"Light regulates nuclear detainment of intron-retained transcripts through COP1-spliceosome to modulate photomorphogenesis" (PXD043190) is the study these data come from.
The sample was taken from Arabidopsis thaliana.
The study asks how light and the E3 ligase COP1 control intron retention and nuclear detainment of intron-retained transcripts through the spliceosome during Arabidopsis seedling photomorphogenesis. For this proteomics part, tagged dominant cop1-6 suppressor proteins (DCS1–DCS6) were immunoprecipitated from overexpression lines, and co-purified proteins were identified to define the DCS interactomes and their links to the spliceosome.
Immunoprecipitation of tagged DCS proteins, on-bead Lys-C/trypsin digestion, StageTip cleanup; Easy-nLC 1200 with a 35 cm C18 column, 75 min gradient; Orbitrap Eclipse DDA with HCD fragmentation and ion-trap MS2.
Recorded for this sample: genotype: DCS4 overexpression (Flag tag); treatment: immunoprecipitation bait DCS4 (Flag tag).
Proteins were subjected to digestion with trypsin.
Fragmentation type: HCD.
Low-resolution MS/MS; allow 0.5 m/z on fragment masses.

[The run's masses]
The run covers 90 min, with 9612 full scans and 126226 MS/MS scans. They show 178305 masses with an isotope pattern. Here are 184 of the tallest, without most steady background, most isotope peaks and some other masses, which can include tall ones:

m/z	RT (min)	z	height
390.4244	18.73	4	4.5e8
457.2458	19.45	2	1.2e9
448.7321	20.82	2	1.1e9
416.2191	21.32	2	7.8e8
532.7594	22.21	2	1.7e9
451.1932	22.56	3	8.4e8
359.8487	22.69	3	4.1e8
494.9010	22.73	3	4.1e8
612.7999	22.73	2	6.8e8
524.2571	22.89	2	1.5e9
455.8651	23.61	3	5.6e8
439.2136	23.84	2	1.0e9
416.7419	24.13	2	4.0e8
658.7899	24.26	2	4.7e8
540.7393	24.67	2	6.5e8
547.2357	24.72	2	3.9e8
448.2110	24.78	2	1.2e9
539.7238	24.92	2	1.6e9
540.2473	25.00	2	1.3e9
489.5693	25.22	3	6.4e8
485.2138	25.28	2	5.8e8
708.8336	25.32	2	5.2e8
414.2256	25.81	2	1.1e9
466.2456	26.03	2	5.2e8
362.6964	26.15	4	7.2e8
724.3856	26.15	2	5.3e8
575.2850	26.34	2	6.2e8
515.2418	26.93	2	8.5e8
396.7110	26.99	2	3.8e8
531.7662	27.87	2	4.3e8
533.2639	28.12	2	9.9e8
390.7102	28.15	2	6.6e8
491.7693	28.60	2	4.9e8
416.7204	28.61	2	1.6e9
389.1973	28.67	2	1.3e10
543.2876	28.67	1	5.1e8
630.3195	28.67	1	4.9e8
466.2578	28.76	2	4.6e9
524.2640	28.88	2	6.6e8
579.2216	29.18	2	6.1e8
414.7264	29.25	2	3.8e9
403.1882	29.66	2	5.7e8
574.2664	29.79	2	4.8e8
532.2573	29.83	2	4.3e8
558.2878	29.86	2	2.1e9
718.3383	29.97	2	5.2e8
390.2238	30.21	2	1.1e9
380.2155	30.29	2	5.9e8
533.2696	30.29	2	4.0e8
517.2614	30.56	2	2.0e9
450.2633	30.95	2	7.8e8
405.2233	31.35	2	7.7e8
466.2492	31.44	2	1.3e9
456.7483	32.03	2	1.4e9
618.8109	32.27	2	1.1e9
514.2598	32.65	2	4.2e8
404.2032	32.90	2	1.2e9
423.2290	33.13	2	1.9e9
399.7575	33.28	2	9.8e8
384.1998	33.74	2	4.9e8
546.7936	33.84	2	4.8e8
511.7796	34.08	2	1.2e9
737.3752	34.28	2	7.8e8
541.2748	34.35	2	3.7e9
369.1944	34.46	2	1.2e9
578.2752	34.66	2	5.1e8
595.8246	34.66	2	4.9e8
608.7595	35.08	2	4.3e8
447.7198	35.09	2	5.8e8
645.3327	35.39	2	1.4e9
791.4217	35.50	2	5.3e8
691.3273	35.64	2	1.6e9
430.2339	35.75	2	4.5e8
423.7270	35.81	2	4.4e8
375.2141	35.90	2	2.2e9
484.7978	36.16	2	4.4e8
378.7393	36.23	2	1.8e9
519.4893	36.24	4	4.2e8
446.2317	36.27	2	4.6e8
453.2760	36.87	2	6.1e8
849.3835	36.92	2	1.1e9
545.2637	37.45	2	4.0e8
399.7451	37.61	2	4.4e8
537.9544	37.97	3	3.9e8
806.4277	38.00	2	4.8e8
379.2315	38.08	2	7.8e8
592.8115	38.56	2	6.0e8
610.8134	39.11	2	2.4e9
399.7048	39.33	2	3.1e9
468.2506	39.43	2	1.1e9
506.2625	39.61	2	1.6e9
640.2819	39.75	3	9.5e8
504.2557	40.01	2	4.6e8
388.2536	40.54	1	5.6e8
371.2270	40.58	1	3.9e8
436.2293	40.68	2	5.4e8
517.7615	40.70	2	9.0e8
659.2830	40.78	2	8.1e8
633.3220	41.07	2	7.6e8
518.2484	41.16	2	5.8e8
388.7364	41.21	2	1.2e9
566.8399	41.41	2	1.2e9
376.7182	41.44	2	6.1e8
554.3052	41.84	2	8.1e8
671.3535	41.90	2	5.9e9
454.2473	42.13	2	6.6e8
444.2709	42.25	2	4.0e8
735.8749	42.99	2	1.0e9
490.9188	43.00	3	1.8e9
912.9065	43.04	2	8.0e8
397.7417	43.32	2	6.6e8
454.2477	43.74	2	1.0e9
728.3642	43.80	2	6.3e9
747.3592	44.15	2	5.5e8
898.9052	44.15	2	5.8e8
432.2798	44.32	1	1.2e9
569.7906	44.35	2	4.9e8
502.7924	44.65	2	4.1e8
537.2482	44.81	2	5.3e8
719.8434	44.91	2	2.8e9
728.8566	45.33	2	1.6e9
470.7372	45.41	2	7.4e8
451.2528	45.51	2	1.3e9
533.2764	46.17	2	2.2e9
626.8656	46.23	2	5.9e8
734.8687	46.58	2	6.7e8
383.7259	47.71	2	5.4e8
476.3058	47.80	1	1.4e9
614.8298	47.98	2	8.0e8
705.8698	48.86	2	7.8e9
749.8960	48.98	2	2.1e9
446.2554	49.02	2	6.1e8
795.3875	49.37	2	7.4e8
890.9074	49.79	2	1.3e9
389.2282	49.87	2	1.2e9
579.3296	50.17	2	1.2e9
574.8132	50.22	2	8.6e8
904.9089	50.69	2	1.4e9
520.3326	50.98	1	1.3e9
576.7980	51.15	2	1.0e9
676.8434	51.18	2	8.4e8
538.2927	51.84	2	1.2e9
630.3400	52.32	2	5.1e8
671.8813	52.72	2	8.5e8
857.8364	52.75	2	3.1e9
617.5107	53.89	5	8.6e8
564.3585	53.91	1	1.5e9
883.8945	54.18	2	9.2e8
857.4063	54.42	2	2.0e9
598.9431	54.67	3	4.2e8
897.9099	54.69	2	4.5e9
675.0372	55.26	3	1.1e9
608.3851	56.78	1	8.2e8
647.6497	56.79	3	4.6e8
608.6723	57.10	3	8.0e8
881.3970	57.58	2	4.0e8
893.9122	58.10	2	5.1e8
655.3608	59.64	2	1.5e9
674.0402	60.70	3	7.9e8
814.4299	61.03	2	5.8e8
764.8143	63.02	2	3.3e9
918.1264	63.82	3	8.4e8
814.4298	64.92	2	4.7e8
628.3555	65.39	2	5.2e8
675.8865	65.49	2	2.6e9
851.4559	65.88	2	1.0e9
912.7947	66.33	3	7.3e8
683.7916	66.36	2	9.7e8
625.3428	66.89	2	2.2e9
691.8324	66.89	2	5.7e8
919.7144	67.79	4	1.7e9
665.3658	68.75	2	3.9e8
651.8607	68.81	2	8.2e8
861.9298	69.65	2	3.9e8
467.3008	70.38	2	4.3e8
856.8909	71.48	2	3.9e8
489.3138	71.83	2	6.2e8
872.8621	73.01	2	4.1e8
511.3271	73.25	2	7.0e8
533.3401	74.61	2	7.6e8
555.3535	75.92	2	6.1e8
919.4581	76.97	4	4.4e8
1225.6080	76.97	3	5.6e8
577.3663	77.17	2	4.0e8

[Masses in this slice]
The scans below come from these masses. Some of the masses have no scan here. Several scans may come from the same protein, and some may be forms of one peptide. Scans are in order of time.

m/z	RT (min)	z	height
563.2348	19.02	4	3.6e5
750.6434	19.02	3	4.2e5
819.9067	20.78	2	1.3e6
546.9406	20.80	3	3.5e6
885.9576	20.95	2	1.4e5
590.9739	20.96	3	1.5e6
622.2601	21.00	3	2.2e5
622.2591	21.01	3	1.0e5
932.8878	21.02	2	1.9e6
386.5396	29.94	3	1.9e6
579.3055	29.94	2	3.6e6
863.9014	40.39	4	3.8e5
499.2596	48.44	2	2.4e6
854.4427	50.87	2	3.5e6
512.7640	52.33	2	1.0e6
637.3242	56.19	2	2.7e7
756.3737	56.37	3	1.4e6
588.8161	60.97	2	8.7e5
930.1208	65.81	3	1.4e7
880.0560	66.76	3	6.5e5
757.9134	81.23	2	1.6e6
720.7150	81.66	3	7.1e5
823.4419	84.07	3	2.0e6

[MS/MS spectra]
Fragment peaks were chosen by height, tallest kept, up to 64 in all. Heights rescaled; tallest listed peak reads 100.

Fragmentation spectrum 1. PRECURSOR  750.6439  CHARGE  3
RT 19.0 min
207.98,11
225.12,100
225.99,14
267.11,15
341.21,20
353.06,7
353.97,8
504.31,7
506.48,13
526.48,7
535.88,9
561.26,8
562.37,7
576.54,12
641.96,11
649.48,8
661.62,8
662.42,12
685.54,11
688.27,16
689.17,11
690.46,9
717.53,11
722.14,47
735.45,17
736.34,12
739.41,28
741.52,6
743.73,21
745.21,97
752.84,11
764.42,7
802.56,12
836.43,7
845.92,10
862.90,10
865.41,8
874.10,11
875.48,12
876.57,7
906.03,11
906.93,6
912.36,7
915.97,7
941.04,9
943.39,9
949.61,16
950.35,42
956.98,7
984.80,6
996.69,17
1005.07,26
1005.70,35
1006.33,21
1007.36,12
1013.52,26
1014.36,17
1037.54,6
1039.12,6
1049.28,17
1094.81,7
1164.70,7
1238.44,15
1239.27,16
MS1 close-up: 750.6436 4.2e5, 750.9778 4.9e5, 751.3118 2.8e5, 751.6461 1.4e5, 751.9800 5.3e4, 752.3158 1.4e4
Peak assignments: 341.21 y3 +GQH, 504.31 y4 +Y, 561.26 y5 +G, 735.45 y7 +SS, 950.35 y9 +SQ, 1037.54 y10 +S, 1238.44 y13 +GSG, 688.27 y14^2+ +H, 906.03 y18^2+, 949.61 y19^2+ +S, 1013.52 y20^2+ +Q, 225.12 b2 +SH, 353.06 b3 +Q, 690.46 b6 +SSY, 875.48 b8 +GQ, 874.10 b18^2+, 267.11 y2-NH3, 641.96 b13-H2O^2+, 685.54 b14-H2O^2+, 836.43 b17-H2O^2+, 1039.12 b21-H2O^2+, 876.57 b8 13C
Interpretation: SHQSSYGQHGSGSSQSSGYGQH 99%

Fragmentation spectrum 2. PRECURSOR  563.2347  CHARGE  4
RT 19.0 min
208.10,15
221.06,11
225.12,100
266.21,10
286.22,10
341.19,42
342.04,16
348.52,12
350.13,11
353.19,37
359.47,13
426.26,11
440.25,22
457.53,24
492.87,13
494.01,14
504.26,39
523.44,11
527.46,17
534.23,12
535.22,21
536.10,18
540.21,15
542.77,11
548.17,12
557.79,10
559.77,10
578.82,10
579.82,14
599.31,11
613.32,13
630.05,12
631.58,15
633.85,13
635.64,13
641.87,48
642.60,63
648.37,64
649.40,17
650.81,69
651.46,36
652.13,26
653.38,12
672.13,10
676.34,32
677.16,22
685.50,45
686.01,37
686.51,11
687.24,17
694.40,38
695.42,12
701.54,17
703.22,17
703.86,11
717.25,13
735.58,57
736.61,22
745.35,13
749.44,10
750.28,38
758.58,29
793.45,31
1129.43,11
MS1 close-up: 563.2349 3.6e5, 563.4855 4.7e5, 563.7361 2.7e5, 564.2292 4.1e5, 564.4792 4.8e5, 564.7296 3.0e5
Same neutral mass as scan 1, in a different charge state and at about the same time. Shared peaks include scan 1's b2, b3, y3 and y4.
Peak assignments: 341.19 y3 +GQH, 504.26 y4 +Y, 648.37 y6 +SG, 676.34 y20^3+, 225.12 b2 +SH, 353.19 b3 +Q, 440.25 b4 +S, 578.82 b11^2+, 650.81 b13^2+ +GS, 694.40 b14^2+ +S, 758.58 b15^2+ +Q, 266.21 y2-H2O, 641.87 b13-H2O^2+, 685.50 b14-H2O^2+, 749.44 b15-H2O^2+, 535.22 b10^2+ or b16^3+, 649.40 y6 13C
Interpretation: SHQSSYGQHGSGSSQSSGYGQH 99%

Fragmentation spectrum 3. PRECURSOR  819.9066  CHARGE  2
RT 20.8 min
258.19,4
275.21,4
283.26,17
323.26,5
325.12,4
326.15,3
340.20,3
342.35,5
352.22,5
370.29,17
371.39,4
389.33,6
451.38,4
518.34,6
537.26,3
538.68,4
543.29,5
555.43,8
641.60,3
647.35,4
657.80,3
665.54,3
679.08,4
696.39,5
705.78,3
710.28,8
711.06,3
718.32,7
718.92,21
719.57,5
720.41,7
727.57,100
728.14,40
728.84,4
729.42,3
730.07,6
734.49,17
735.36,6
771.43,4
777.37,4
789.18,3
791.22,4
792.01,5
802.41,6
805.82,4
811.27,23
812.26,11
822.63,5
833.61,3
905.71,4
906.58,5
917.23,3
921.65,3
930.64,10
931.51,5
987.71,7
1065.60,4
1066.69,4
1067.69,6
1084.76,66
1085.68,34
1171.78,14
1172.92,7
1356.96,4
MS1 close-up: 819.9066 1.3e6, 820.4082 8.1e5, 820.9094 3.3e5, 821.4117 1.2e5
Peak assignments: 275.21 y2 +QK, 389.33 y3 +N, 518.34 y4 +E, 647.35 y5 +E, 734.49 y6 +S, 833.61 y7 +V, 930.64 y8 +P, 987.71 y9 +G, 1084.76 y10 +P, 1171.78 y11 +S, 679.08 y13^2+ +GQ, 727.57 y14^2+ +P, 283.26 b3 +GKP, 340.20 b4 +G, 555.43 b6 +QS, 905.71 b10, 258.19 y2-NH3, 1066.69 y10-H2O, 1067.69 y10-NH3, 323.26 b4-NH3, 451.38 b5-NH3, 811.27 prec-H2O^2+, 735.36 y6 13C, 931.51 y8 13C, 1085.68 y10 13C, 1172.92 y11 13C
Interpretation: GKPGQSPGPVSEENQK 99%

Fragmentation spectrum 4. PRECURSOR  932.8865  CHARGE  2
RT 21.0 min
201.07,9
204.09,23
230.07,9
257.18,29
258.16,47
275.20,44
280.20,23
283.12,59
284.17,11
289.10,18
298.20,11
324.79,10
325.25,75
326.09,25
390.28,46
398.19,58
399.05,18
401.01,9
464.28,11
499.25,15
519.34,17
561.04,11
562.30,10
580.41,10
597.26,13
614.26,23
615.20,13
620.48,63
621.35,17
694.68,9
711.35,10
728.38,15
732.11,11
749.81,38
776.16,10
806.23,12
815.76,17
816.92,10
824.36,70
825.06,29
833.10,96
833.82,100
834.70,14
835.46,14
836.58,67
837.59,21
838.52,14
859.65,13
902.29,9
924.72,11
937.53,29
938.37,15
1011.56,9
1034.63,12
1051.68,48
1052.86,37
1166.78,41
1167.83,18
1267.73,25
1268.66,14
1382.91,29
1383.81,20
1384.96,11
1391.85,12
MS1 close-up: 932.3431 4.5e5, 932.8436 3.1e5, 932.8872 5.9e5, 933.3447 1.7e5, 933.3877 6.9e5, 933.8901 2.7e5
Peak assignments: 275.20 y2 +QK, 390.28 y3 +D, 519.34 y4 +E, 620.48 y5 +T, 749.81 y6 +E, 836.58 y7 +S, 937.53 y8 +T, 1051.68 y9 +N, 1166.78 y10 +D, 1267.73 y11 +T, 1382.91 y12 +D, 833.10 y15^2+ +PAN, 201.07 b2 +EA, 298.20 b3 +P, 1034.63 y9-NH3, 280.20 b3-H2O, 580.41 b6-H2O, 1011.56 b10-H2O, 621.35 y5 13C, 837.59 y7 13C, 938.37 y8 13C, 1052.86 y9 13C, 1167.83 y10 13C, 1268.66 y11 13C, 1383.81 y12 13C
Interpretation: EAPANDTDNTSETEDQK 99%

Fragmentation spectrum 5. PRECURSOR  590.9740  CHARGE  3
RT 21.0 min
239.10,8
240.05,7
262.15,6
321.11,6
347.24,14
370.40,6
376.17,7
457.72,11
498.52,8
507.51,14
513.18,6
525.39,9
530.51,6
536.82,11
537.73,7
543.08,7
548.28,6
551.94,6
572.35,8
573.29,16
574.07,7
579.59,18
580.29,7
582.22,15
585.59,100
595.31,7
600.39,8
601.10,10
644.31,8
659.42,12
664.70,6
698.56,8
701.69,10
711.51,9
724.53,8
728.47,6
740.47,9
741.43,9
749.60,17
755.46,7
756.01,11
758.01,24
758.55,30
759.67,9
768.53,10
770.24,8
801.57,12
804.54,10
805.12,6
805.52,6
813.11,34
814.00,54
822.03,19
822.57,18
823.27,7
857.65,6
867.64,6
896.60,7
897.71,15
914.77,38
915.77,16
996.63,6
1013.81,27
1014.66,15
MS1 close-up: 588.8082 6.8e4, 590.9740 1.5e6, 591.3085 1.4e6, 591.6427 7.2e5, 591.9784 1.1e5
Peak assignments: 728.47 y6, 1013.81 y9 +VGE, 507.51 y9^2+, 644.31 y12^2+ +SSV, 758.01 y14^2+ +NN, 822.03 y15^2+ +Q, 659.42 b6, 698.56 b13^2+, 813.11 b15^2+ +ND, 711.51 y6-NH3, 740.47 b7-H2O, 914.77 y8 or b9, 1014.66 y9 13C
Interpretation: KQNNSSVVGERPVNDK 99%

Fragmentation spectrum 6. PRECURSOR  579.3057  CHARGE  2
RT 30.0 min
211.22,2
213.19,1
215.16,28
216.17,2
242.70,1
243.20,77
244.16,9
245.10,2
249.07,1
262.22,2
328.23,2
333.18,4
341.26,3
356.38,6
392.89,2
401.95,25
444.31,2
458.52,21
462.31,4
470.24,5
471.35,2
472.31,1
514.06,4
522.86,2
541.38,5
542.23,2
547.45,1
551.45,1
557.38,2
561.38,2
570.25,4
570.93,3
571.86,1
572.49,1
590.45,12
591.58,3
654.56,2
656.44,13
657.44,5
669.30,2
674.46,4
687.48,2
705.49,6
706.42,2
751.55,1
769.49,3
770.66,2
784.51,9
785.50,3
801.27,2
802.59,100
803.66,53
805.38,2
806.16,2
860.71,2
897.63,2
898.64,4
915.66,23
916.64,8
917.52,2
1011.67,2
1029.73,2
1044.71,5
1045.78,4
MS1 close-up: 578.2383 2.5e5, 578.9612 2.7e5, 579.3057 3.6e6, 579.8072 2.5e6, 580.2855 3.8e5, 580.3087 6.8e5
Peak assignments: 262.22 y2 +DK, 333.18 y3 +A, 462.31 y4 +E, 590.45 y5 +K, 705.49 y6 +D, 802.59 y7 +P, 401.95 y7^2+, 915.66 y8 +I, 458.52 y8^2+, 1044.71 y9 +E, 243.20 b2 +LE, 356.38 b3 +I, 444.31 y4-H2O, 784.51 y7-H2O, 897.63 y8-H2O, 898.64 y8-NH3, 215.16 a2, 591.58 y5 13C, 706.42 y6 13C, 803.66 y7 13C, 916.64 y8 13C, 1045.78 y9 13C
Interpretation: LEIPDKEADK 99%

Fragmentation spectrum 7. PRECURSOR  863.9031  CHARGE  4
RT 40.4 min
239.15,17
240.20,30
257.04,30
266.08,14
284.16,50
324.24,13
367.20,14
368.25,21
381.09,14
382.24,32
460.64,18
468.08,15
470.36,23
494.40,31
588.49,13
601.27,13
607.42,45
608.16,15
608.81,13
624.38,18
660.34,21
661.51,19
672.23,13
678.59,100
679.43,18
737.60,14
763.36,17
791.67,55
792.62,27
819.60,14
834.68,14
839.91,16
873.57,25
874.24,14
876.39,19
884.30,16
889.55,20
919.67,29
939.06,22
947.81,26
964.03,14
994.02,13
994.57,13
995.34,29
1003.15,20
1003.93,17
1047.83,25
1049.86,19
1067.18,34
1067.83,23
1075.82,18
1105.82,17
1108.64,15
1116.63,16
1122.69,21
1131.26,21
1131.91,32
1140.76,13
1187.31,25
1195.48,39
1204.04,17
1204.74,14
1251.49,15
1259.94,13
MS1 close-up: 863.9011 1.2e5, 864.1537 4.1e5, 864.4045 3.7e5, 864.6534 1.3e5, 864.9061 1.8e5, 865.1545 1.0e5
Peak assignments: 284.16 y2 +HQ, 470.36 y3 +W, 601.27 y4 +M, 873.57 y7 +NSA, 1116.63 y9 +NE, 819.60 y13^2+, 947.81 y15^2+ +QQ, 1075.82 y17^2+ +QQ, 494.40 b4, 607.42 b5 +L, 678.59 b6 +A, 791.67 b7 +L, 919.67 b8 +Q, 460.64 b8^2+, 1047.83 b9 +Q, 588.49 b10^2+ +Q, 679.43 b6 13C, 792.62 b7 13C
Interpretation: ENHLLALQQQQQQQQHQQQNENSAMWHQ 99%

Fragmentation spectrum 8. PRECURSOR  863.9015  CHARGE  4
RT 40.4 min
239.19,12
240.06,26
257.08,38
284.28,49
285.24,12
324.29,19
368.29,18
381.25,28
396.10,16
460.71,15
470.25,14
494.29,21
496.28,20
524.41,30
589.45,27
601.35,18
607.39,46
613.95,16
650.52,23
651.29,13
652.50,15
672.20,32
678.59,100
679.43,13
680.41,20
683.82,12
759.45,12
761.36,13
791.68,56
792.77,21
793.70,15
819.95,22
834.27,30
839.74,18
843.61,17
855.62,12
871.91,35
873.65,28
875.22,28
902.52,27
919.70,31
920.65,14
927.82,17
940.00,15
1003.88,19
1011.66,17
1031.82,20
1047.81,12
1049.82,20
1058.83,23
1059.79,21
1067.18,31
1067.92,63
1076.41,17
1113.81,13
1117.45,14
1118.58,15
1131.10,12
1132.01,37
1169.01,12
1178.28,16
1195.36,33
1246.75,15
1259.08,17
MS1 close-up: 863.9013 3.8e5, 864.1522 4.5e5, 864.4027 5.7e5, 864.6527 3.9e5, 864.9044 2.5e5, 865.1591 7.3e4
Same precursor as scan 7 and at about the same time. The peaks in common include scan 7's b7, b8, b8^2+, b9, y2, y3, y4 and y7.
Peak assignments: 284.28 y2 +HQ, 470.25 y3 +W, 601.35 y4 +M, 672.20 y5 +A, 759.45 y6 +S, 873.65 y7 +N, 1011.66 y16^2+, 381.25 b3 +ENH, 494.29 b4 +L, 607.39 b5 +L, 678.59 b6 +A, 791.68 b7 +L, 919.70 b8 +Q, 460.71 b8^2+, 1047.81 b9 +Q, 524.41 b9^2+, 652.50 b11^2+ +QQ, 902.52 b8-NH3, 650.52 a6, 589.45 b5-H2O or y14^3+, 679.43 b6 13C, 792.77 b7 13C, 920.65 b8 13C
Interpretation: ENHLLALQQQQQQQQHQQQNENSAMWHQ 99%

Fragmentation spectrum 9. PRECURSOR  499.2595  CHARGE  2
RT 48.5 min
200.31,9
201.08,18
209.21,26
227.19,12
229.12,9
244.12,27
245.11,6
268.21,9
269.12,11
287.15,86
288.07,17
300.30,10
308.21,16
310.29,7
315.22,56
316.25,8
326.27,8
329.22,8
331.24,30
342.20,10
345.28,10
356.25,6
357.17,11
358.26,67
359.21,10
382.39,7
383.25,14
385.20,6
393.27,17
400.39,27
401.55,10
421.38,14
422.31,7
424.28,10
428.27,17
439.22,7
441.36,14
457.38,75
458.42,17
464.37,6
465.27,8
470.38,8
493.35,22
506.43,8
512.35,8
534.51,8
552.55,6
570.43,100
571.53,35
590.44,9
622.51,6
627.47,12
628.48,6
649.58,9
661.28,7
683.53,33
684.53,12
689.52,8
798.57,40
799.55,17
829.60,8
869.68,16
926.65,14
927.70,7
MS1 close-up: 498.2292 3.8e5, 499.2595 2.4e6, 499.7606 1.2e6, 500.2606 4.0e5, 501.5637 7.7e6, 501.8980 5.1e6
Peak assignments: 287.15 y2 +HM, 358.26 y3 +A, 457.38 y4 +V, 570.43 y5 +I, 683.53 y6 +I, 798.57 y7 +D, 869.68 y8 +A, 926.65 y9 +G, 200.31 b3 +AGA, 315.22 b4 +D, 428.27 b5 +I, 622.51 b7-H2O, 359.21 y3 13C, 458.42 y4 13C, 571.53 y5 13C, 684.53 y6 13C, 799.55 y7 13C, 927.70 y9 13C
Interpretation: AGADIIVAHM 99%

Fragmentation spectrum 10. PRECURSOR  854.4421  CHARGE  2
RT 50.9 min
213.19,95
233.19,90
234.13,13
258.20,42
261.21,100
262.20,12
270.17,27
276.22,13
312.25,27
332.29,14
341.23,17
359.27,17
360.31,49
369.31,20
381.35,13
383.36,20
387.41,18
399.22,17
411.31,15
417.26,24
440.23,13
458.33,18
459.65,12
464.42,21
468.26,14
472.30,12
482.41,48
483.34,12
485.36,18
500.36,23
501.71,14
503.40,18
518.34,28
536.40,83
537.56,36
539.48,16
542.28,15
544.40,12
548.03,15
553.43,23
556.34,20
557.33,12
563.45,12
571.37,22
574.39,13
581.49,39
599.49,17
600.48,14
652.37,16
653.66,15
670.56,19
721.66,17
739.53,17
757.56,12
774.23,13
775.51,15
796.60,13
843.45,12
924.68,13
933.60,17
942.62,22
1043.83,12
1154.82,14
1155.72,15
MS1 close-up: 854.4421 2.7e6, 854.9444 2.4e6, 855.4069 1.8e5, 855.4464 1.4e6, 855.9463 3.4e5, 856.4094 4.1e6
Peak assignments: 276.22 y3 +VGT, 536.40 y5 +PY, 213.19 b2 +VI, 312.25 b3 +V, 399.22 b4 +S, 500.36 b5 +T, 599.49 b6 +V, 670.56 b7 +A, 757.56 b8 +S, 942.62 b10 +GQ, 258.20 y3-H2O, 518.34 y5-H2O, 381.35 b4-H2O, 482.41 b5-H2O, 581.49 b6-H2O, 652.37 b7-H2O, 739.53 b8-H2O, 796.60 b9-H2O, 1155.72 b12-NH3, 472.30 a5, 571.37 a6, 483.34 b5-H2O 13C, 537.56 y5 13C
Interpretation: VIVSTVASGQTEPYVGT 99%

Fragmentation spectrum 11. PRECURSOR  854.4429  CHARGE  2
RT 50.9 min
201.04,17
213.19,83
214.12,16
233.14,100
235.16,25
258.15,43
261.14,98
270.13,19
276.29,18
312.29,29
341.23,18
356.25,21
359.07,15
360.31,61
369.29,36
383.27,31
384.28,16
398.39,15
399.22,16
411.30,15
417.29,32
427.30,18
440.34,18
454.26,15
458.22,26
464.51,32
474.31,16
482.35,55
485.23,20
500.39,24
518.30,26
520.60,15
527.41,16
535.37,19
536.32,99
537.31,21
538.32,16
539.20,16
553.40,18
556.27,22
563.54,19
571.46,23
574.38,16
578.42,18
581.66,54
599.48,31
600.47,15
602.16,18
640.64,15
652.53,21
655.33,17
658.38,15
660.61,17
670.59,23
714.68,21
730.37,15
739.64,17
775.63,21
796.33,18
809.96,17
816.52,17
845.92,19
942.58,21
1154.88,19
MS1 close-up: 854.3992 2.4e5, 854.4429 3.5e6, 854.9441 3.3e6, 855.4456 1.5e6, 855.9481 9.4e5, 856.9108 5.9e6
The same precursor as scan 10 and at about the same time. Recurring here: that scan's b3, b4, b5, b6, b7, b10, y3 and y5.
Peak assignments: 276.29 y3 +VGT, 536.32 y5 +PY, 213.19 b2 +VI, 312.29 b3 +V, 399.22 b4 +S, 500.39 b5 +T, 599.48 b6 +V, 670.59 b7 +A, 942.58 b10 +SGQ, 258.15 y3-H2O, 518.30 y5-H2O, 482.35 b5-H2O, 652.53 b7-H2O, 571.46 a6, 537.31 y5 13C, 600.47 b6 13C
Interpretation: VIVSTVASGQTEPYVGT 99%

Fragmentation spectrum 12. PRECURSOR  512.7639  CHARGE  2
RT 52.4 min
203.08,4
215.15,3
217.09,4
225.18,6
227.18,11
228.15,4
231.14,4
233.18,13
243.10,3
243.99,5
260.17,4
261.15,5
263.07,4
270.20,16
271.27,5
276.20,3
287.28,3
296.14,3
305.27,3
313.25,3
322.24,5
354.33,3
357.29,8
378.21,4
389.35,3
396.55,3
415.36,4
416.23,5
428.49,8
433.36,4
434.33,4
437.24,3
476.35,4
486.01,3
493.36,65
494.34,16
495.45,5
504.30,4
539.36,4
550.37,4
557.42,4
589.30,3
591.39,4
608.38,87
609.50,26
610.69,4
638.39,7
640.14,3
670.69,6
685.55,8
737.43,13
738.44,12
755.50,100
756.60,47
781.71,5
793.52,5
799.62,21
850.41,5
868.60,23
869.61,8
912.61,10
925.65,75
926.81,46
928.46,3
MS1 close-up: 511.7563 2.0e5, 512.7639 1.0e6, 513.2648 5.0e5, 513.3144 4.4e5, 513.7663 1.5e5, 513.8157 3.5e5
Peak assignments: 322.24 y2 +FR, 493.36 y4 +GN, 608.38 y5 +D, 755.50 y6 +F, 868.60 y7 +L, 925.65 y8 +G, 270.20 b3 +VGL, 589.30 b6 +FDG, 476.35 y4-NH3, 591.39 y5-NH3, 737.43 y6-H2O, 685.55 b7-H2O, 494.34 y4 13C, 609.50 y5 13C, 756.60 y6 13C, 869.61 y7 13C, 926.81 y8 13C
Interpretation: VGLFDGNFR 99%

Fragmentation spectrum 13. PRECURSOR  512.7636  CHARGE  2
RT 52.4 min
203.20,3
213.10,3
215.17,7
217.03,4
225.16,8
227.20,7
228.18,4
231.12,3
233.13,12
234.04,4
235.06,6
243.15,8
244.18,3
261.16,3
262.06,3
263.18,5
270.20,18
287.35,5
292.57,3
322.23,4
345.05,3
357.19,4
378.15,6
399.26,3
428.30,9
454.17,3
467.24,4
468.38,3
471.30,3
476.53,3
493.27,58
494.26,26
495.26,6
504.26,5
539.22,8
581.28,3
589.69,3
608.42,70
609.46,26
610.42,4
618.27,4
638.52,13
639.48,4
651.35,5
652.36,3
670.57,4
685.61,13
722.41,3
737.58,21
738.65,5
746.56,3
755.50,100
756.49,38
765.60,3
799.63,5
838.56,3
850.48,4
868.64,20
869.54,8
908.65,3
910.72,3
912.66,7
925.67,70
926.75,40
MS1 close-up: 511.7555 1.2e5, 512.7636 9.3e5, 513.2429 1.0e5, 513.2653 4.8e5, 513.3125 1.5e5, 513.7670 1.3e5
Same precursor as scan 12 and at about the same time. The peaks in common include that scan's b3, y2, y4, y5, y6, y7 and y8.
Peak assignments: 322.23 y2 +FR, 493.27 y4 +GN, 608.42 y5 +D, 755.50 y6 +F, 868.64 y7 +L, 925.67 y8 +G, 270.20 b3 +VGL, 737.58 y6-H2O, 685.61 b7-H2O, 494.26 y4 13C, 609.46 y5 13C, 738.65 y6-H2O 13C, 756.49 y6 13C, 869.54 y7 13C, 926.75 y8 13C
Interpretation: VGLFDGNFR 99%

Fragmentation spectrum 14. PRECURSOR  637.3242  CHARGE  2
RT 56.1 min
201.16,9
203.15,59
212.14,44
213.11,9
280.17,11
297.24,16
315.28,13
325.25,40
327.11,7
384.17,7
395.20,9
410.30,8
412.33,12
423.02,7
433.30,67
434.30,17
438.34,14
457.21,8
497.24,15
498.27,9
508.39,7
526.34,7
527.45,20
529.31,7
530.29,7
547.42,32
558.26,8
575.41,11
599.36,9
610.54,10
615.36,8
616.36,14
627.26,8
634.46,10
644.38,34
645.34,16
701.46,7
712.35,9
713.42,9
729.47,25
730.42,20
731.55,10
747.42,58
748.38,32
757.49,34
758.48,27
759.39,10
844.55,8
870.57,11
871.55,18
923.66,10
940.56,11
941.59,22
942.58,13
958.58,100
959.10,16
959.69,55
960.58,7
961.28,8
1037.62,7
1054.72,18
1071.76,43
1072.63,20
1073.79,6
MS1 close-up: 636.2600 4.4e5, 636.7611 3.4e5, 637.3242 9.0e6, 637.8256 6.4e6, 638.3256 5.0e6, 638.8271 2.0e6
Peak assignments: 203.15 y2 +LA, 527.45 y5 +PNI, 201.16 b2 +IS, 315.28 b3 +N, 412.33 b4 +P, 575.41 b5 +Y, 747.42 b7 +GD, 958.58 b9 +PN, 1071.76 b10 +I, 297.24 b3-H2O, 395.20 b4-NH3, 558.26 b5-NH3, 615.36 b6-NH3, 729.47 b7-H2O, 940.56 b9-H2O, 1054.72 b10-NH3, 384.17 a4, 547.42 a5, 941.59 b9-NH3 or y9-H2O, 748.38 b7 13C, 1072.63 b10 13C
Interpretation: ISNPYGDPNILA 99%

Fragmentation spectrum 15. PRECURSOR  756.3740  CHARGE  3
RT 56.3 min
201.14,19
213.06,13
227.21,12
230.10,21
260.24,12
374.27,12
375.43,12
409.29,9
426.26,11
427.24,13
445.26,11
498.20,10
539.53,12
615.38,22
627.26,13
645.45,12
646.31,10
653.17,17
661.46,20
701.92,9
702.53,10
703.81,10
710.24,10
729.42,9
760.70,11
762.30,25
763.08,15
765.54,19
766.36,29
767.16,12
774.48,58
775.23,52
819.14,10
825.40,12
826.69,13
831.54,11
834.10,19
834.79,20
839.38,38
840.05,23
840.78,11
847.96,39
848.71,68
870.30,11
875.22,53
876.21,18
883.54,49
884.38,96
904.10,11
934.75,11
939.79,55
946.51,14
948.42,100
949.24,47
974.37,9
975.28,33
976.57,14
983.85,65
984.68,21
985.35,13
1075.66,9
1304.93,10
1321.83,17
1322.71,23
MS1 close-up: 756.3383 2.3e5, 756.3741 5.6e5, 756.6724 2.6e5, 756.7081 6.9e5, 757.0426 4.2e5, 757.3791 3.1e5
Peak assignments: 946.51 y9, 661.46 b11^2+, 710.24 b12^2+ +P, 774.48 b13^2+ +E, 847.96 b14^2+ +F, 883.54 b15^2+ +A, 948.42 b16^2+ +E, 983.85 b17^2+ +A, 765.54 b13-H2O^2+, 427.24 a4, 825.40 y15^2+ or b7-NH3
Interpretation: QVNIYSHHINDPEFAEALVA 60%

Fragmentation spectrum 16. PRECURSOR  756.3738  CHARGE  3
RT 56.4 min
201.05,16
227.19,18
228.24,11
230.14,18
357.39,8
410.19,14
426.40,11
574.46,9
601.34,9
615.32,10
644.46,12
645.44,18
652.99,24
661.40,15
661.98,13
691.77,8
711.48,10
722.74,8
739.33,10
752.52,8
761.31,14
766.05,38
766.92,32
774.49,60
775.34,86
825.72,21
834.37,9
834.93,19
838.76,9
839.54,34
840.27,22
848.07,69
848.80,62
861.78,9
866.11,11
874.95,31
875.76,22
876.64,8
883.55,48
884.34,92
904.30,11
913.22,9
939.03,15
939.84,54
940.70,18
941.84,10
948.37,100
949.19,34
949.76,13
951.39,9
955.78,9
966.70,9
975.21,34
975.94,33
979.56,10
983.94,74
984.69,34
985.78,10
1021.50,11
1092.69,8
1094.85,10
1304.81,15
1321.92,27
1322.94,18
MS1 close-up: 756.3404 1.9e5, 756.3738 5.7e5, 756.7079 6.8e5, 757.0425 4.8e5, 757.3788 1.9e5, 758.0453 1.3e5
Peak assignments: 825.72 y15^2+, 979.56 b8, 1092.69 b9 +I, 661.40 b11^2+ +ND, 774.49 b13^2+ +PE, 848.07 b14^2+ +F, 883.55 b15^2+ +A, 948.37 b16^2+ +E, 983.94 b17^2+ +A, 601.34 b5-NH3, 939.03 b16-H2O^2+
Interpretation: QVNIYSHHINDPEFAEALVA 99%

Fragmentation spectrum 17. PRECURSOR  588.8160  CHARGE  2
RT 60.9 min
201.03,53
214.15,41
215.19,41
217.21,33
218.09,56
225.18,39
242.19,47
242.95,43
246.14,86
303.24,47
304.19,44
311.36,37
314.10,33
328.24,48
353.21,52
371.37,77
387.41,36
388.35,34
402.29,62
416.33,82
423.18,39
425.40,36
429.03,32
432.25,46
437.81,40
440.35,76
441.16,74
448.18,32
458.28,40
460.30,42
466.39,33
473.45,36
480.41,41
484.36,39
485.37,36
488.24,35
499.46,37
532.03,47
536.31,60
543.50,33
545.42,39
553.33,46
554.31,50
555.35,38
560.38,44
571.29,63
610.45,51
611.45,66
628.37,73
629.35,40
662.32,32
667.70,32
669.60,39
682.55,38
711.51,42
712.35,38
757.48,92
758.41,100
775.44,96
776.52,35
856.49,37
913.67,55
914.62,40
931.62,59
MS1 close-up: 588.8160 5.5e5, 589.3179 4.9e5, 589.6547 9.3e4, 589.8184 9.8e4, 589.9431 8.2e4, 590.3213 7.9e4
Peak assignments: 246.14 y2 +VQ, 303.24 y3 +G, 402.29 y4 +V, 242.19 b2 +QL, 458.28 b4 +ES, 571.29 b5 +I, 628.37 b6 +G, 775.44 b7 +F, 931.62 b9 +VG, 225.18 b2-NH3, 353.21 b3-H2O, 214.15 a2, 629.35 b6 13C, 776.52 b7 13C
Interpretation: QLESIGFVGVQ 99%

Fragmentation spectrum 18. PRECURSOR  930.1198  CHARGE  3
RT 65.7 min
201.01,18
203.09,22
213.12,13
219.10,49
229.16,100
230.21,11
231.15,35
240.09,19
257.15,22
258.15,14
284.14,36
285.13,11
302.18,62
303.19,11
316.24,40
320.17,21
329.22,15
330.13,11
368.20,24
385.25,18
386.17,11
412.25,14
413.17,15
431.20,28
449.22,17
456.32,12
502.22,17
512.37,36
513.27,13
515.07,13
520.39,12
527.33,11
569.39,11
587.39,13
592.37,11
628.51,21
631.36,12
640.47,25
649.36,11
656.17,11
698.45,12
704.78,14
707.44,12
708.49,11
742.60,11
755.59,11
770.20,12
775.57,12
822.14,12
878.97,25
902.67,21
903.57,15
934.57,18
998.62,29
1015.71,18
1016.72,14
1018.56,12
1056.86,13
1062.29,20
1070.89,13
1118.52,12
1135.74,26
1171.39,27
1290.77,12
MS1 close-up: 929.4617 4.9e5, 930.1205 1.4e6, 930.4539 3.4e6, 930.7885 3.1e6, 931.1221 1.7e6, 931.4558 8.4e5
Peak assignments: no ion series assigned
Interpretation: no reliable match

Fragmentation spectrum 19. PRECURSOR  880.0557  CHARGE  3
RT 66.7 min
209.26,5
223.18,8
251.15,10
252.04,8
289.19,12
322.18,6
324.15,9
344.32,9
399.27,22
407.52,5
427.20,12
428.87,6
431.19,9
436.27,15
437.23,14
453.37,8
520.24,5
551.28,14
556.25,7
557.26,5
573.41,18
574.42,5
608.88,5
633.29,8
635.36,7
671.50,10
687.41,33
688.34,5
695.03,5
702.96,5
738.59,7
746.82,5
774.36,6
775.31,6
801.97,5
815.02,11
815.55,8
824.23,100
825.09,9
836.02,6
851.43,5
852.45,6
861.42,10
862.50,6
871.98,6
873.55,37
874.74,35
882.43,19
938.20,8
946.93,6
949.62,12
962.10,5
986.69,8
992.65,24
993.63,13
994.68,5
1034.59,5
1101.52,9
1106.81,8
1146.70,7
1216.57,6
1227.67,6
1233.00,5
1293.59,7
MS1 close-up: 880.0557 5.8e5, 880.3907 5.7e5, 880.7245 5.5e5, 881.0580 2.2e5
Peak assignments: 289.19 y2 +NR, 436.27 y3 +F, 573.41 y4 +H, 687.41 y5 +N, 344.32 y5^2+, 873.55 y6 +W, 986.69 y7 +L, 1101.52 y8 +D, 551.28 y8^2+, 1216.57 y9 +D, 608.88 y9^2+, 746.82 y11^2+ +FE, 775.31 y12^2+ +G, 824.23 y13^2+ +P, 633.29 y15^3+ +HL, 1106.81 y18^2+ +EDA, 427.20 b4, 556.25 b5 +E, 671.50 b6 +D, 992.65 b9 +AHL, 1146.70 b11 +PG, 1293.59 b12 +F, 815.02 y13-H2O^2+, 861.42 b8-H2O, 702.96 b13-H2O^2+, 399.27 a4, 851.43 a8, 574.42 y4 13C, 688.34 y5 13C, 862.50 b8-H2O 13C, 993.63 b9 13C
Interpretation: [Gln->pyro-Glu]-QSDIEDAHLPGFEDDLWNHFNR 99%

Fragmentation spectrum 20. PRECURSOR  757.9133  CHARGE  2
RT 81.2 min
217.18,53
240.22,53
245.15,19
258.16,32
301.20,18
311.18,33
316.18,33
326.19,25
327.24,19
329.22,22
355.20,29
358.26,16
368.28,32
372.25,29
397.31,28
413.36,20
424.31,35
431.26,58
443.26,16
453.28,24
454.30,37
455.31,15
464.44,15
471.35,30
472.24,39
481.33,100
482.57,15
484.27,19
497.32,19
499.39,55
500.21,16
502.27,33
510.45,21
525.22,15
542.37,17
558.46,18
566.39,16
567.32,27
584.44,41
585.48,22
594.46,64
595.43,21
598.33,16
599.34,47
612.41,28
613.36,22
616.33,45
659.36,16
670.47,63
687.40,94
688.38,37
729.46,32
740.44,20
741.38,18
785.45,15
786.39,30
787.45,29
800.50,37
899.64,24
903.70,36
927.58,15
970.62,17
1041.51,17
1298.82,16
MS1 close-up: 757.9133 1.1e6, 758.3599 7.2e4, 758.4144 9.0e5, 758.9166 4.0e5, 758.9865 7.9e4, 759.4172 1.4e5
Peak assignments: 217.18 y2 +VV, 659.36 y7, 903.70 y9 +PF, 258.16 b3 +GSL, 329.22 b4 +A, 499.39 b6 +GL, 612.41 b7 +L, 927.58 b10 +PFA, 1298.82 b14, 240.22 b3-H2O, 311.18 b4-H2O, 368.28 b5-H2O, 481.33 b6-H2O, 594.46 b7-H2O, 301.20 a4, 358.26 a5, 471.35 a6, 584.44 a7, 500.21 b6 13C, 595.43 b7-H2O 13C
Interpretation: GSLAGLLPFADANAVV 75%

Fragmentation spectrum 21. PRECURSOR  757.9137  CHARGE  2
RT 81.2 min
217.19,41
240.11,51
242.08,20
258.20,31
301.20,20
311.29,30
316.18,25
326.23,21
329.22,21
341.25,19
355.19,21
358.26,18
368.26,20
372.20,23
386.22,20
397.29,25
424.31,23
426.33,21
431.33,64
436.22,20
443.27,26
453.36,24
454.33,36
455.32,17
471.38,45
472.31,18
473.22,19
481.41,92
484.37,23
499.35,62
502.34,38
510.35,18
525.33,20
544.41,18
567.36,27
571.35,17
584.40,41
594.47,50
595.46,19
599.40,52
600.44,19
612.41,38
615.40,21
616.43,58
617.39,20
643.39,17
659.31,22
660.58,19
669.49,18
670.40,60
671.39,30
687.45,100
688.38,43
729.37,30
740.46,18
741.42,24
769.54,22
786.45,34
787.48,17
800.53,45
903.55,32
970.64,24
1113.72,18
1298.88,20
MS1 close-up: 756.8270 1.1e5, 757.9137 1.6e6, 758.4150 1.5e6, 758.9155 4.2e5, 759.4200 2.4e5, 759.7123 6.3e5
Peak assignments: 217.19 y2 +VV, 473.22 y5 +ANA, 659.31 y7 +AD, 903.55 y9 +PF, 258.20 b3 +GSL, 329.22 b4 +A, 386.22 b5 +G, 499.35 b6 +L, 612.41 b7 +L, 1113.72 b12, 571.35 y6-NH3, 240.11 b3-H2O, 311.29 b4-H2O, 368.26 b5-H2O, 481.41 b6-H2O, 594.47 b7-H2O, 301.20 a4, 358.26 a5, 471.38 a6, 584.40 a7, 595.46 b7-H2O 13C
Interpretation: GSLAGLLPFADANAVV 99%

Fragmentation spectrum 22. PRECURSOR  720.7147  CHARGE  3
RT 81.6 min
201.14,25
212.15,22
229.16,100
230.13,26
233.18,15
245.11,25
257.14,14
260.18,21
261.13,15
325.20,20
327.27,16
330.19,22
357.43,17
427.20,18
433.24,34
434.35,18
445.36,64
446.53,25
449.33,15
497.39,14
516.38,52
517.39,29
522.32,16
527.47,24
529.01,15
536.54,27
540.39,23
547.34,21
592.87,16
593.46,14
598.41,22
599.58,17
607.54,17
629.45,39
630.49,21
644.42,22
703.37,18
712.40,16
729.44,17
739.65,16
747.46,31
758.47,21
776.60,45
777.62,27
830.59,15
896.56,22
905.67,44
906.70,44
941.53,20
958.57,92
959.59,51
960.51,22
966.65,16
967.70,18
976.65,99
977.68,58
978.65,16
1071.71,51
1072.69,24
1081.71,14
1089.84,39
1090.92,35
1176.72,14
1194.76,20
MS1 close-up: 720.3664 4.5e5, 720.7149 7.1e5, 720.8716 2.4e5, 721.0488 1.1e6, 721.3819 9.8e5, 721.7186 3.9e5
Relative to scan 14, this peptide measures about 886.49 Da heavier. Recurring here: scan 14's b2, b7, b9 and b10. Moved by the same mass: that scan's y2 to 1089.84 (y10 here).
Peak assignments: 260.18 y2 +LK, 445.36 y4 +GQ, 516.38 y5 +A, 629.45 y6 +I, 776.60 y7 +F, 905.67 y8 +E, 976.65 y9 +A, 1089.84 y10 +L, 201.14 b2 +IS, 747.46 b7, 958.57 b9 +PN, 1071.71 b10 +I, 592.87 b11^2+ +L, 729.44 b7-H2O, 941.53 b9-NH3, 527.47 b10-H2O^2+, 536.54 b10^2+ or y10-H2O^2+, 446.53 y4 13C, 630.49 y6 13C, 777.62 y7 13C, 959.59 b9 13C, 977.68 y9 13C, 1072.69 b10 13C
Interpretation: ISNPYGDPNILAEFIAGQLK 99%

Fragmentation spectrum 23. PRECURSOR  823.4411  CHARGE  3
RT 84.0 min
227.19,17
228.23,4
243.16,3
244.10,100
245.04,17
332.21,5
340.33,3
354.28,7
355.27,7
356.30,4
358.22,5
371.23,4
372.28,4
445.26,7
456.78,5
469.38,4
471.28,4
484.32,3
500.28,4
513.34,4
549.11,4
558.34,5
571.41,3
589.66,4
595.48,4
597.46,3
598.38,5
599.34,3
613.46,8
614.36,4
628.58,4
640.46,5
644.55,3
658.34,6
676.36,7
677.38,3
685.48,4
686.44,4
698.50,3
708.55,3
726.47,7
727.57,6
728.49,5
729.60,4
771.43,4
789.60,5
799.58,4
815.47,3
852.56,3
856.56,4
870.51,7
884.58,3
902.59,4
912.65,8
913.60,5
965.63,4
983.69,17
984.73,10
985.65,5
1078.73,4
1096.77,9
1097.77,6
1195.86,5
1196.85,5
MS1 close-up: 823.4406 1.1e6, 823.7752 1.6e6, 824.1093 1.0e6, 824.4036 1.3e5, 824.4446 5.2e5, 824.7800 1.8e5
Peak assignments: 244.10 y2 +PQ, 372.28 y3 +Q, 340.33 b3 +ILL, 469.38 b4 +E, 613.46 b6 +SG, 726.47 b7 +L, 912.65 b9 +GE, 983.69 b10 +A, 1096.77 b11 +L, 1195.86 b12 +V, 685.48 b14^2+ +SS, 354.28 y3-H2O, 595.48 b6-H2O, 708.55 b7-H2O, 965.63 b10-H2O, 1078.73 b11-H2O, 227.19 y2-NH3 or b2, 614.36 b6 13C, 913.60 b9 13C, 984.73 b10 13C, 1097.77 b11 13C, 1196.85 b12 13C
Interpretation: ILLESGLGEALVSSGLSDELLQPQ 99%

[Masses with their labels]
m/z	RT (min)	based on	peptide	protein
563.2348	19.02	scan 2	SHQSSYGQHGSGSSQSSGYGQH	FLG2 of Homo sapiens, a contaminant
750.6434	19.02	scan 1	SHQSSYGQHGSGSSQSSGYGQH	FLG2 of Homo sapiens, a contaminant
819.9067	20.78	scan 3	GKPGQSPGPVSEENQK	REC2
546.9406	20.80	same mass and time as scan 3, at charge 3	GKPGQSPGPVSEENQK	REC2
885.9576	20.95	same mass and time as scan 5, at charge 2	KQNNSSVVGERPVNDK	REC2
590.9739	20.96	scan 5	KQNNSSVVGERPVNDK	REC2
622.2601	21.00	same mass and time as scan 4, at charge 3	EAPANDTDNTSETEDQK	REC2
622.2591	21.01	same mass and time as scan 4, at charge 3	EAPANDTDNTSETEDQK	REC2
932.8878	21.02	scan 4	EAPANDTDNTSETEDQK	REC2
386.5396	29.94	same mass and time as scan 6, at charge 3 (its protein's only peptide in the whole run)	LEIPDKEADK	MTACP1 (rests on one peptide)
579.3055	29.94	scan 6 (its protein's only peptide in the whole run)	LEIPDKEADK	MTACP1 (rests on one peptide)
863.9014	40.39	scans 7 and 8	ENHLLALQQQQQQQQHQQQNENSAMWHQ	F15D2.27
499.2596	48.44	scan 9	AGADIIVAHM	AT5G66420 protein (Q9FJZ7)
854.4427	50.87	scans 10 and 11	VIVSTVASGQTEPYVGT	AT5G66420 protein (Q9FJZ7)
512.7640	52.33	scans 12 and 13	VGLFDGNFR	AT5G66420 protein (Q9FJZ7)
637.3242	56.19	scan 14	ISNPYGDPNILA	rps3
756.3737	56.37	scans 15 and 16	QVNIYSHHINDPEFAEALVA	AT5G66420 protein (Q9FJZ7)
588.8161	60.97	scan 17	QLESIGFVGVQ	AT5G66420 protein (Q9FJZ7)
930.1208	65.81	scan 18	unknown	-
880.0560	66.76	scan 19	[Gln->pyro-Glu]-QSDIEDAHLPGFEDDLWNHFNR	STY46
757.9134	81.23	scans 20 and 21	GSLAGLLPFADANAVV	AT5G66420 protein (Q9FJZ7)
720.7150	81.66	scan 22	ISNPYGDPNILAEFIAGQLK	rps3
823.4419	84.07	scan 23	ILLESGLGEALVSSGLSDELLQPQ	PREP1

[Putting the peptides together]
- Scans 3, 4 and 5: 3 peptides of Protein REDUCED CHLOROPLAST COVERAGE 2 (REC2, F4JKH6). These scans cover residues 643-659, 1169-1184 and 1325-1340 of its 1819 residues.
- Scans 9, 10, 11, 12, 13, 16, 17 and 21: 6 peptides of AT5G66420 protein (At5g66420, Q9FJZ7). These scans cover residues 146-162, 405-424, 535-550, 585-595, 600-608 and 651-660 of its 754 residues. Scans 15 and 20 may belong here too.
- Scans 14 and 22: 2 peptides of Small ribosomal subunit protein uS3c (rps3, P56798). These scans cover residues 117-136 of its 218 residues.